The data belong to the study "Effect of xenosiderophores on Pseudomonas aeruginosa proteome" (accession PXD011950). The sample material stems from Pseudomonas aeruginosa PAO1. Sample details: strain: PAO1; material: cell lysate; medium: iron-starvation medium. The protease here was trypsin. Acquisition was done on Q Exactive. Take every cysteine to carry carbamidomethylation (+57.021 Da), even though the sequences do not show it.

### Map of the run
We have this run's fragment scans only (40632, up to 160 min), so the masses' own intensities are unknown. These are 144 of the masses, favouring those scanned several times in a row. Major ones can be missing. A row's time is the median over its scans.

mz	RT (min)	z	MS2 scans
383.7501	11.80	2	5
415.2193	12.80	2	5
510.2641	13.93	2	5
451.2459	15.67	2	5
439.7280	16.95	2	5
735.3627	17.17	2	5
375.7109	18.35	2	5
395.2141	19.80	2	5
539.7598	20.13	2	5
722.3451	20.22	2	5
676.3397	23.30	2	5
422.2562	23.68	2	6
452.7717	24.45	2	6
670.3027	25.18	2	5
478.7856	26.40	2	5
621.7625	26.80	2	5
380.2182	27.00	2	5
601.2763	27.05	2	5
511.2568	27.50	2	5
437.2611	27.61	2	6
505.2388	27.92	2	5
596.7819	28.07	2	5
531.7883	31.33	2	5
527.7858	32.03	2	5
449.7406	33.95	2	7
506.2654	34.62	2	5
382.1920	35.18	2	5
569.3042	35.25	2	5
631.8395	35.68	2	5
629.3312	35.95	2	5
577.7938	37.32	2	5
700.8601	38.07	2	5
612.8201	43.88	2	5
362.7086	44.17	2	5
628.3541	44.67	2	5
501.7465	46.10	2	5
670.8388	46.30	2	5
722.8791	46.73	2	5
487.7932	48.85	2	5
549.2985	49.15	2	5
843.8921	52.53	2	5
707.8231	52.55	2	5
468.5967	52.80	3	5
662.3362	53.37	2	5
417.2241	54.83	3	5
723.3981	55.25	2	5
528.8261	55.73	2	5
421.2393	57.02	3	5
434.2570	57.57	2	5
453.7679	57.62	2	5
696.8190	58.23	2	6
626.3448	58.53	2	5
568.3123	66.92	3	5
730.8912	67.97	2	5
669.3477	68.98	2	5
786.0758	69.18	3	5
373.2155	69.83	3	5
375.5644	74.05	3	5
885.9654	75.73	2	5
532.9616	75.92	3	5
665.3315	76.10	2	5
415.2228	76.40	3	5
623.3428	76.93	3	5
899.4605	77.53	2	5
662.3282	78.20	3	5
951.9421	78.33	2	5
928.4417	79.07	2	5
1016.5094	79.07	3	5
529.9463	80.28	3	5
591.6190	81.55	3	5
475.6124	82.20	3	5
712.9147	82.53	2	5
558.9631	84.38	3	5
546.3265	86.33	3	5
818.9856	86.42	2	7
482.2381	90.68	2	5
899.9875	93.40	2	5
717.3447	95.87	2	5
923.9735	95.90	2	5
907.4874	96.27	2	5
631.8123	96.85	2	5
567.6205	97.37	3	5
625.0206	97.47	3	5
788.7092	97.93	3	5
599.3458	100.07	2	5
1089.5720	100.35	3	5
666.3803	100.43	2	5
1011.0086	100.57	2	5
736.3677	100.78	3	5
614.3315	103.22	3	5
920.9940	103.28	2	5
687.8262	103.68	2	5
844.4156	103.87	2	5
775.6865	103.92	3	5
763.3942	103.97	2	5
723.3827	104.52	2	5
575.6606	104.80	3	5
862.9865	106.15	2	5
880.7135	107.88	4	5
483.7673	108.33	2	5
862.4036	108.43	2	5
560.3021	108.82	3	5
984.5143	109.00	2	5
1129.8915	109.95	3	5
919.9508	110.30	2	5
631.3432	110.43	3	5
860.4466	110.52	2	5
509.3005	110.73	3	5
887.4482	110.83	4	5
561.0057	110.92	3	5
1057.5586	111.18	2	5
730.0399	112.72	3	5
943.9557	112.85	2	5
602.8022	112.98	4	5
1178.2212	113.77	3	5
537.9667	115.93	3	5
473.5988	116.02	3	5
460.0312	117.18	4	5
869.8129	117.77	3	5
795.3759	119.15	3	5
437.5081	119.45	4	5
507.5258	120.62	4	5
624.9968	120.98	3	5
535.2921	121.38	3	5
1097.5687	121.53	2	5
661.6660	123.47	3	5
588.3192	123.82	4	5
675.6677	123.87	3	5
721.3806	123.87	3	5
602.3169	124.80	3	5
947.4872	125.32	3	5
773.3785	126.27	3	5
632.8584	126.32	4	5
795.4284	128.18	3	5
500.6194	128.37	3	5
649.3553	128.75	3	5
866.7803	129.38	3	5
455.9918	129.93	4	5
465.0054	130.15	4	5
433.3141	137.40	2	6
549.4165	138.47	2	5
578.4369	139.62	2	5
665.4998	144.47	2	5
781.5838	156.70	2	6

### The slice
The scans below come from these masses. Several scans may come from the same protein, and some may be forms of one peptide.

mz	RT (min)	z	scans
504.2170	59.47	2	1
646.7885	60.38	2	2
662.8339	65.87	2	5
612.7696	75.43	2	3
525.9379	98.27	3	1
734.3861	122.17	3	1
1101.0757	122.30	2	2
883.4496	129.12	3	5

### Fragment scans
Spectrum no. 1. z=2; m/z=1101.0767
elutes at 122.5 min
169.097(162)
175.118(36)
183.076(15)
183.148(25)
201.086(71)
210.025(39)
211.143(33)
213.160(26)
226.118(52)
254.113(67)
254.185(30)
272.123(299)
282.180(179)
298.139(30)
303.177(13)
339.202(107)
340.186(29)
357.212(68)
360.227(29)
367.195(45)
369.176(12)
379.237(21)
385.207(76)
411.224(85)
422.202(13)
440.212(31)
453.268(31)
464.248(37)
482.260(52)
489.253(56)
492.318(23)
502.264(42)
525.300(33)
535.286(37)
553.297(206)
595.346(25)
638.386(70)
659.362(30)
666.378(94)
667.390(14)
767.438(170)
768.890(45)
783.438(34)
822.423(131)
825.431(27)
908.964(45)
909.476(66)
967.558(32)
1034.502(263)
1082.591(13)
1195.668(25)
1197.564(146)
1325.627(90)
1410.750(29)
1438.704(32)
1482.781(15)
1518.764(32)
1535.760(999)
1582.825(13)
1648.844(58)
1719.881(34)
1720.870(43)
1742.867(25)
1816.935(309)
Ranked matches:
1) EAALPALPIQYPDYAVWQR, 99%
Ions assigned: {"175.118": "y1 +R", "303.177": "y2 +Q", "489.253": "y3 +W", "659.362": "y5 +AV", "822.423": "y6 +Y", "1034.502": "y8 +PD", "1197.564": "y9 +Y", "1325.627": "y10 +Q", "1438.704": "y11 +I", "1535.760": "y12 +P", "1648.844": "y13 +L", "1719.881": "y14 +A", "1816.935": "y15 +P", "908.964": "y15(2+)", "201.086": "b2 +EA", "272.123": "b3 +A", "385.207": "b4 +L", "482.260": "b5 +P", "553.297": "b6 +A", "666.378": "b7 +L", "183.076": "b2-18", "254.113": "b3-18", "367.195": "b4-18", "464.248": "b5-18", "535.286": "b6-18", "357.212": "a4", "525.300": "a6", "638.386": "a7", "169.097": "internal PA", "183.148": "internal LP-28", "211.143": "internal LP", "282.180": "internal ALP", "339.202": "internal PIQ", "492.318": "internal PALPI", "502.264": "internal PIQY"}

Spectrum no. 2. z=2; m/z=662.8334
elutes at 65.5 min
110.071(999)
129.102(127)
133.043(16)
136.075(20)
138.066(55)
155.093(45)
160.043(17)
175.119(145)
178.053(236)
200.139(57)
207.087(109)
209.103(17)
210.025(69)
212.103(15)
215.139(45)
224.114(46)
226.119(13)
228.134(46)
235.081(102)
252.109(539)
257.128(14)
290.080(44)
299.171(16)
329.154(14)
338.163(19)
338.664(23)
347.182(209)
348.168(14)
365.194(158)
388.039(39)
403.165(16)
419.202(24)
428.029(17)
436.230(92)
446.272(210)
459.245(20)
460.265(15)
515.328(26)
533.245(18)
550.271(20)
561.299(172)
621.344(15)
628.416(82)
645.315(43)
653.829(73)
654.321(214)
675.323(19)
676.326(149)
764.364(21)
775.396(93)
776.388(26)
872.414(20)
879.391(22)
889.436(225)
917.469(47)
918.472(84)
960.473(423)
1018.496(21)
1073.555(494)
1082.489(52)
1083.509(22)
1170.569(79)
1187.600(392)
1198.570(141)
Ranked matches:
1) HNLANVDDASLR, 99%
Ions assigned: {"175.119": "y1 +R", "446.272": "y4 +ASL", "561.299": "y5 +D", "676.326": "y6 +D", "338.664": "y6(2+)", "775.396": "y7 +V", "889.436": "y8 +N", "960.473": "y9 +A", "1073.555": "y10 +L", "1187.600": "y11 +N", "252.109": "b2 +HN", "365.194": "b3 +L", "436.230": "b4 +A", "550.271": "b5 +N", "764.364": "b7 +VD", "879.391": "b8 +D", "872.414": "y8-17", "1170.569": "y11-17", "235.081": "b2-17", "347.182": "b3-18", "348.168": "b3-17", "419.202": "b4-17", "533.245": "b5-17", "224.114": "a2", "653.829": "parent-18(2+)", "654.321": "parent-17(2+)", "200.139": "internal NL-28", "228.134": "internal NL", "299.171": "internal NLA", "110.071": "immonium H"}

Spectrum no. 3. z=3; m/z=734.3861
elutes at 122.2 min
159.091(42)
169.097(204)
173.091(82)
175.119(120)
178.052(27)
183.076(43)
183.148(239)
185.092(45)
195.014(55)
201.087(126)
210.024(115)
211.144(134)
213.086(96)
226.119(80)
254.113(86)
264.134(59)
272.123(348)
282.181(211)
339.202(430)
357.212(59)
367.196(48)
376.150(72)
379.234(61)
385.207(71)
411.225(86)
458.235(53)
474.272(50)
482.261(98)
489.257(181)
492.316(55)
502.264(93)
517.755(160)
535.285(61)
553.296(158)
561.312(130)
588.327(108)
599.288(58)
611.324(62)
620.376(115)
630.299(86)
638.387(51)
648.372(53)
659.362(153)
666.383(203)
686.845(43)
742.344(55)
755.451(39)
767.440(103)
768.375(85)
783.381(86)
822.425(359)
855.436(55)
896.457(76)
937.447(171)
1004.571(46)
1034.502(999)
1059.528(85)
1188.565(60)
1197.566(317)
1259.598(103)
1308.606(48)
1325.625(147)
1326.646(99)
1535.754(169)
Same neutral mass as scan 1, in a different charge state and at about the same time. The peaks in common include that scan's y1, y3, y5, y6, y8, y9, y10 and y12.
Ranked matches:
1) EAALPALPIQYPDYAVWQR, 99%
Ions assigned: {"175.119": "y1 +R", "489.257": "y3 +WQ", "588.327": "y4 +V", "659.362": "y5 +A", "822.425": "y6 +Y", "937.447": "y7 +D", "1034.502": "y8 +P", "517.755": "y8(2+)", "1197.566": "y9 +Y", "599.288": "y9(2+)", "1325.625": "y10 +Q", "1535.754": "y12 +PI", "201.087": "b2 +EA", "272.123": "b3 +A", "385.207": "b4 +L", "482.261": "b5 +P", "553.296": "b6 +A", "666.383": "b7 +L", "1004.571": "b10 +PIQ", "1308.606": "y10-17", "183.076": "b2-18", "254.113": "b3-18", "367.196": "b4-18", "535.285": "b6-18", "648.372": "b7-18", "173.091": "a2", "357.212": "a4", "638.387": "a7", "169.097": "internal PA", "183.148": "internal LP-28", "185.092": "internal PD-28", "211.144": "internal LP", "213.086": "internal PD", "282.181": "internal ALP", "339.202": "internal PIQ", "376.150": "internal YPD", "379.234": "internal PALP", "492.316": "internal PALPI", "502.264": "internal PIQY", "620.376": "internal PALPIQ", "159.091": "immonium W"}

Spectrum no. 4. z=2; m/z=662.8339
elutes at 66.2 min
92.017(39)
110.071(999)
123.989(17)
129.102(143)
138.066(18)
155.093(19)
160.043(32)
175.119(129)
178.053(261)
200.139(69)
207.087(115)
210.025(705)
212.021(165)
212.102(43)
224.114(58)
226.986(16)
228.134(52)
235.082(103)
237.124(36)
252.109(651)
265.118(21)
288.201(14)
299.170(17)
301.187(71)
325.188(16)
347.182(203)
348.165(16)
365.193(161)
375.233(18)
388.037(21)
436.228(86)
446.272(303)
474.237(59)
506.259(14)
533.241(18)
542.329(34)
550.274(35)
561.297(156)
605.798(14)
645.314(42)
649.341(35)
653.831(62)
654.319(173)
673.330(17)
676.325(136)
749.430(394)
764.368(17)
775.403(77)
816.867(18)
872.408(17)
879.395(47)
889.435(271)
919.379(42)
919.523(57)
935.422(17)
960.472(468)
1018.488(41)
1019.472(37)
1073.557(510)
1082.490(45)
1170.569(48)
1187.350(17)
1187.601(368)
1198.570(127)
The same precursor as scan 2. Recurring here: that scan's y1, y4, y5, y6, y8, y9, y10 and y11.
Ranked matches:
1) HNLANVDDASLR, 99%
Ions assigned: {"175.119": "y1 +R", "288.201": "y2 +L", "375.233": "y3 +S", "446.272": "y4 +A", "561.297": "y5 +D", "676.325": "y6 +D", "889.435": "y8 +NV", "960.472": "y9 +A", "1073.557": "y10 +L", "1187.601": "y11 +N", "252.109": "b2 +HN", "365.193": "b3 +L", "436.228": "b4 +A", "550.274": "b5 +N", "649.341": "b6 +V", "764.368": "b7 +D", "879.395": "b8 +D", "872.408": "y8-17", "1170.569": "y11-17", "235.082": "b2-17", "347.182": "b3-18", "348.165": "b3-17", "533.241": "b5-17", "224.114": "a2", "653.831": "parent-18(2+)", "654.319": "parent-17(2+)", "200.139": "internal NL-28", "228.134": "internal NL", "299.170": "internal NLA", "110.071": "immonium H"}

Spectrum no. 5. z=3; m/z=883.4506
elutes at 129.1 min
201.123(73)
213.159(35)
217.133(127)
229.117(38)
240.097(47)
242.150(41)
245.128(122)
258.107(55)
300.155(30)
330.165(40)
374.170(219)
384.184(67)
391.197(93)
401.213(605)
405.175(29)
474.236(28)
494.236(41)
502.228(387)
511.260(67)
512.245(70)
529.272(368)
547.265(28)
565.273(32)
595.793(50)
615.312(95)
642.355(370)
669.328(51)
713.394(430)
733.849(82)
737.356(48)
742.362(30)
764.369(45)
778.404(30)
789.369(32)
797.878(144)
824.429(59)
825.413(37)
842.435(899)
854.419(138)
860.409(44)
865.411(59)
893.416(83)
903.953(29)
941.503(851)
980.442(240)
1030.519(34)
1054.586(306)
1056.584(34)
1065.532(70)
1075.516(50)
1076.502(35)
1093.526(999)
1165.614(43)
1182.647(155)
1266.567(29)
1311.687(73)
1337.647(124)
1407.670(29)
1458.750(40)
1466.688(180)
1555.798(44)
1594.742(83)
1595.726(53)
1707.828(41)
Ranked matches:
1) SLEAQAHQDLPFEQLVEALQPER, 99%
Ions assigned: {"401.213": "y3 +PER", "642.355": "y5 +LQ", "713.394": "y6 +A", "842.435": "y7 +E", "941.503": "y8 +V", "1054.586": "y9 +L", "1182.647": "y10 +Q", "1311.687": "y11 +E", "1458.750": "y12 +F", "1555.798": "y13 +P", "778.404": "y13(2+)", "201.123": "b2 +SL", "330.165": "b3 +E", "737.356": "b7", "865.411": "b8 +Q", "980.442": "b9 +D", "1093.526": "b10 +L", "547.265": "b10(2+)", "595.793": "b11(2+) +P", "1337.647": "b12 +F", "669.328": "b12(2+)", "1466.688": "b13 +E", "733.849": "b13(2+)", "1594.742": "b14 +Q", "797.878": "b14(2+)", "1707.828": "b15 +L", "854.419": "b15(2+)", "903.953": "b16(2+) +V", "384.184": "y3-17", "511.260": "y4-18", "824.429": "y7-18", "825.413": "y7-17", "1165.614": "y10-17", "1075.516": "b10-18", "1076.502": "b10-17", "789.369": "b14-17(2+)", "1065.532": "a10", "213.159": "internal LV", "217.133": "internal PF-28", "229.117": "internal DL", "240.097": "internal EQ-18", "242.150": "internal QL", "245.128": "internal PF", "258.107": "internal EQ", "300.155": "internal VEA", "374.170": "internal PFE", "405.175": "internal FEQ", "494.236": "internal HQDL", "502.228": "internal PFEQ", "615.312": "internal PFEQL"}

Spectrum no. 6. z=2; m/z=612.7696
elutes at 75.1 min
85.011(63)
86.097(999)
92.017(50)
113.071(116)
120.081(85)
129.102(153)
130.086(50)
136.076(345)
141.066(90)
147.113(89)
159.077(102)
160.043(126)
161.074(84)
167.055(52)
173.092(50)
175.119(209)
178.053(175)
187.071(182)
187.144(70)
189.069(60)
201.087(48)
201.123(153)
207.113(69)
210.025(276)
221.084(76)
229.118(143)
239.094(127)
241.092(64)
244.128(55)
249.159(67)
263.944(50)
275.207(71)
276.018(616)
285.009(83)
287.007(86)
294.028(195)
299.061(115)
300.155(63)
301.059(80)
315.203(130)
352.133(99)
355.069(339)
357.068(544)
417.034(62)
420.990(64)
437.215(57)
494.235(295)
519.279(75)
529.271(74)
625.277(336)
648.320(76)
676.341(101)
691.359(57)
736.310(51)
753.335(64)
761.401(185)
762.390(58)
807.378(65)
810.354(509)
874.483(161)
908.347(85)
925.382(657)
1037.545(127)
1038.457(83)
Ranked matches:
1) ADIDGQMGFDR, 99%
Ions assigned: {"175.119": "y1 +R", "437.215": "y3 +FD", "494.235": "y4 +G", "625.277": "y5 +M", "753.335": "y6 +Q", "810.354": "y7 +G", "925.382": "y8 +D", "1038.457": "y9 +I", "187.071": "b2 +AD", "300.155": "b3 +I", "736.310": "y6-17", "908.347": "y8-17", "159.077": "a2", "86.097": "immonium L/I", "120.081": "immonium F"}
Likely co-fragmented peptide: GMYLLEEDKK (2+, m/z 613.31): y1 147.113, b2 189.069, y2 275.207, b3 352.133, y4 519.279, y5 648.320, y6 761.401, y7 874.483, y8 1037.545

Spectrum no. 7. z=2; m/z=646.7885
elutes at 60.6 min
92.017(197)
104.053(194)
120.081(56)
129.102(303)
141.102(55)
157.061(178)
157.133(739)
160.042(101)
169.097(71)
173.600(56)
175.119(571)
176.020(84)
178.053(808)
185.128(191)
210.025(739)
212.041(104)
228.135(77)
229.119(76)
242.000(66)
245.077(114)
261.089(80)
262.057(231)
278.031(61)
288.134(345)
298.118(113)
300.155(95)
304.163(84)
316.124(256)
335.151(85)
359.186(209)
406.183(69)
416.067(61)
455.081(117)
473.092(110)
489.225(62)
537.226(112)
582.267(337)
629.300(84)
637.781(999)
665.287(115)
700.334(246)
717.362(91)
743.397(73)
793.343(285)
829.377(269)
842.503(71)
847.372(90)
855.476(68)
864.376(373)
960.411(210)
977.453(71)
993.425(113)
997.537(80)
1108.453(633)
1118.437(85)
Ranked matches:
1) EWMEAGERER, 75%
Ions assigned: {"175.119": "y1 +R", "304.163": "y2 +E", "717.362": "y6", "359.186": "y6(2+)", "977.453": "y8 +ME", "489.225": "y8(2+)", "582.267": "y9(2+) +W", "316.124": "b2 +EW", "1118.437": "b9", "629.300": "y5-17", "700.334": "y6-17", "829.377": "y7-17", "960.411": "y8-17", "298.118": "b2-18", "288.134": "a2", "637.781": "parent-18(2+)", "104.053": "immonium M"}

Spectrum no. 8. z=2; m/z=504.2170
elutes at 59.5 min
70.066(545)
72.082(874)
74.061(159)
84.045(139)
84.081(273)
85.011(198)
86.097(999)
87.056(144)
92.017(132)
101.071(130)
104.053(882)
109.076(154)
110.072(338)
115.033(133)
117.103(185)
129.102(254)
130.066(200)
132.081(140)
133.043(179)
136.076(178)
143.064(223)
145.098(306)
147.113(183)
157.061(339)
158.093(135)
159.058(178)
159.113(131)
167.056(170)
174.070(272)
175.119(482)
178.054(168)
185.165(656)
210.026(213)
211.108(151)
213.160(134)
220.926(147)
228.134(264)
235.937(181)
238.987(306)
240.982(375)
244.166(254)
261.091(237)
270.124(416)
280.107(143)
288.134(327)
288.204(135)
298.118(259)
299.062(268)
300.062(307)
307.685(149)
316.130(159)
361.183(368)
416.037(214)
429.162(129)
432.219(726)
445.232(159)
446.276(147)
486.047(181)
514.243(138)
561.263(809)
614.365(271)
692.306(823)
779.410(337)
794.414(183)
Ranked matches:
1) EWMEAGER, 99%
Ions assigned: {"175.119": "y1 +R", "361.183": "y3 +GE", "432.219": "y4 +A", "561.263": "y5 +E", "692.306": "y6 +M", "316.130": "b2 +EW", "158.093": "y1-17", "298.118": "b2-18", "429.162": "b3-18", "288.134": "a2", "84.045": "immonium E-18", "104.053": "immonium M"}

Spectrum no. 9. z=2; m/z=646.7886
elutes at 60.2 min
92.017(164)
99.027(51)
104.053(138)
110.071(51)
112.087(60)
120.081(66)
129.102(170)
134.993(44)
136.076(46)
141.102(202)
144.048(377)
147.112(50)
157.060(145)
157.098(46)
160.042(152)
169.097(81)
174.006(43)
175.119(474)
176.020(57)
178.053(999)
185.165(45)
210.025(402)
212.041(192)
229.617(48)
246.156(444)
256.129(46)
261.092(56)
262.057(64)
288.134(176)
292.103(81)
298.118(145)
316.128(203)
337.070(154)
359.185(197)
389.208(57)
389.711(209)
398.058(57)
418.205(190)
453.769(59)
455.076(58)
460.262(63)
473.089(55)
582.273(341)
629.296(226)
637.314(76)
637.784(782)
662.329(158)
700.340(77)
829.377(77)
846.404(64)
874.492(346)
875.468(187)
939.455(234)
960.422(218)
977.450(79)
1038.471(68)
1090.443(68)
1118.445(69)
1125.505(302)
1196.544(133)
Compared with scan 8, this peptide measures about 285.14 Da heavier. The peaks in common include scan 8's b2 and y1. Shifted by that mass: that scan's y5 to 846.404 (y7 here), y6 to 977.450 (y8 here).
Ranked matches:
1) EWMEAGERER, 95%
Ions assigned: {"175.119": "y1 +R", "460.262": "y3 +RE", "359.185": "y6(2+) +AGE", "846.404": "y7 +E", "977.450": "y8 +M", "582.273": "y9(2+) +W", "316.128": "b2 +EW", "1118.445": "b9", "629.296": "y5-17", "700.340": "y6-17", "829.377": "y7-17", "960.422": "y8-17", "298.118": "b2-18", "288.134": "a2", "637.784": "parent-18(2+)", "104.053": "immonium M", "112.087": "immonium R-17"}

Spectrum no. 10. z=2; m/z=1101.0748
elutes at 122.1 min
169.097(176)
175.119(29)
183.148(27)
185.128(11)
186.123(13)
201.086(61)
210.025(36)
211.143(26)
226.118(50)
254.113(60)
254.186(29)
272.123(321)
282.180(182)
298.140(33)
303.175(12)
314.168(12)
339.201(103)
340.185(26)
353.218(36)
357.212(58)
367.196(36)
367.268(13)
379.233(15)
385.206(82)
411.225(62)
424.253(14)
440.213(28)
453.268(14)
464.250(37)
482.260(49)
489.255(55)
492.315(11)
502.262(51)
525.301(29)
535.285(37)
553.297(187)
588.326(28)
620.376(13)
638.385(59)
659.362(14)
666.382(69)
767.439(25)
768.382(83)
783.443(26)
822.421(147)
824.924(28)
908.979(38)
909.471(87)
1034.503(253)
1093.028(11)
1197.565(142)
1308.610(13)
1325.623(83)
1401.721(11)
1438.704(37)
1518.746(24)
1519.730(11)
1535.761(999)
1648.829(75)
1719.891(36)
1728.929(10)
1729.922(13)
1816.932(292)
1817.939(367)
The same neutral mass as scan 3, in a different charge state and at about the same time. The peaks in common include that scan's y3, y4, y5, y6, y8, y9, y10 and y12.
Ranked matches:
1) EAALPALPIQYPDYAVWQR, 99%
Ions assigned: {"175.119": "y1 +R", "303.175": "y2 +Q", "489.255": "y3 +W", "588.326": "y4 +V", "659.362": "y5 +A", "822.421": "y6 +Y", "1034.503": "y8 +PD", "1197.565": "y9 +Y", "1325.623": "y10 +Q", "1438.704": "y11 +I", "1535.761": "y12 +P", "768.382": "y12(2+)", "1648.829": "y13 +L", "824.924": "y13(2+)", "1719.891": "y14 +A", "1816.932": "y15 +P", "908.979": "y15(2+)", "201.086": "b2 +EA", "272.123": "b3 +A", "385.206": "b4 +L", "482.260": "b5 +P", "553.297": "b6 +A", "666.382": "b7 +L", "1308.610": "y10-17", "1518.746": "y12-17", "254.113": "b3-18", "367.196": "b4-18", "464.250": "b5-18", "535.285": "b6-18", "357.212": "a4", "525.301": "a6", "638.385": "a7", "169.097": "internal PA", "183.148": "internal LP-28", "185.128": "internal AL", "211.143": "internal LP", "282.180": "internal ALP", "339.201": "internal PIQ", "353.218": "internal AALP", "379.233": "internal PALP", "492.315": "internal PALPI", "502.262": "internal PIQY", "620.376": "internal PALPIQ", "1817.939": "y15 M+1"}

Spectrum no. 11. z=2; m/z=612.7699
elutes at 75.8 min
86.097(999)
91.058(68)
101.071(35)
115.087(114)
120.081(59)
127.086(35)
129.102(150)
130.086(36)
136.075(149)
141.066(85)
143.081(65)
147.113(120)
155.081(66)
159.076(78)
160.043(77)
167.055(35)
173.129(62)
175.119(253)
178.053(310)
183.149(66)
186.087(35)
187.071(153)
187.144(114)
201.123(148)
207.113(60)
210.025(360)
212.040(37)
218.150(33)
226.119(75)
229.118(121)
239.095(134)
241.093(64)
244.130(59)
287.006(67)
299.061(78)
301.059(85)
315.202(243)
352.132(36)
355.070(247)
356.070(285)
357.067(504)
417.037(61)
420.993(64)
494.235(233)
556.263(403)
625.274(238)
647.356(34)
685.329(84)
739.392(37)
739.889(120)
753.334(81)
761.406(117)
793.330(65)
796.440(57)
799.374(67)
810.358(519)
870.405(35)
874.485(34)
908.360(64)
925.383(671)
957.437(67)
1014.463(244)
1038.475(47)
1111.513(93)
Same precursor as scan 6. Recurring here: that scan's b2, y1, y4, y5, y6, y7, y8 and y9.
Ranked matches:
1) ADIDGQMGFDR, 99%
Ions assigned: {"175.119": "y1 +R", "494.235": "y4 +GFD", "625.274": "y5 +M", "753.334": "y6 +Q", "810.358": "y7 +G", "925.383": "y8 +D", "1038.475": "y9 +I", "187.071": "b2 +AD", "793.330": "y7-17", "908.360": "y8-17", "159.076": "a2", "86.097": "immonium L/I", "101.071": "immonium Q", "120.081": "immonium F"}

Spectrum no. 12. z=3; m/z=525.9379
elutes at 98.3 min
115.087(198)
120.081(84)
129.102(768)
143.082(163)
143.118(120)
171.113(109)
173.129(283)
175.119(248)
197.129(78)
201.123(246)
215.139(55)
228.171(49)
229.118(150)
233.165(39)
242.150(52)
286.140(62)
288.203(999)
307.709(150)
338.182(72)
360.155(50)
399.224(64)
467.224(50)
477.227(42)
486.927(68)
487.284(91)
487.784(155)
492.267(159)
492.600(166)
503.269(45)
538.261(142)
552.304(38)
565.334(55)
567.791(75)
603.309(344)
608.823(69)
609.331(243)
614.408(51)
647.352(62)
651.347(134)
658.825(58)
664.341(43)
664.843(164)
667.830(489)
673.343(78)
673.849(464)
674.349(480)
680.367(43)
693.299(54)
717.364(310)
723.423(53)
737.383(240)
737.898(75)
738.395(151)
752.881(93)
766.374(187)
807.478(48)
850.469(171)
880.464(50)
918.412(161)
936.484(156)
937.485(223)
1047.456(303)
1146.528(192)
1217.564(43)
Ranked matches:
1) AAVEAEMARPFDLR, 99%
Ions assigned: {"175.119": "y1 +R", "288.203": "y2 +L", "647.352": "y5 +PFD", "503.269": "y8(2+) +MAR", "567.791": "y9(2+) +E", "603.309": "y10(2+) +A", "667.830": "y11(2+) +E", "717.364": "y12(2+) +V", "752.881": "y13(2+) +A", "143.082": "b2 +AA", "242.150": "b3 +V", "658.825": "y11-18(2+)", "115.087": "a2", "360.155": "internal PFD", "120.081": "immonium F"}

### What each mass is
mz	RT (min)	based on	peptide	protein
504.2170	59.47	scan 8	EWMEAGER	pvdJ
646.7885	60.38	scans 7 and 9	EWMEAGERER	pvdJ
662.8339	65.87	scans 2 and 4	HNLANVDDASLR	pvdJ
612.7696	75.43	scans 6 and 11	ADIDGQMGFDR	pvdJ
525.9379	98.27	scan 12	AAVEAEMARPFDLR	pvdJ
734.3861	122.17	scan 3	EAALPALPIQYPDYAVWQR	pvdJ
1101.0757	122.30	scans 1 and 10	EAALPALPIQYPDYAVWQR	pvdJ
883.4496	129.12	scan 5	SLEAQAHQDLPFEQLVEALQPER	pvdJ

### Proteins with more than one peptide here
- Scans 1, 2, 3, 4, 5, 6, 8, 9, 10, 11 and 12: 7 peptides of PvdJ (pvdJ, Q9I181). These scans cover residues 1158-1183, 1235-1263, 1371-1381 and 1390-1412 of its 2157 residues. Scan 7 may belong here too.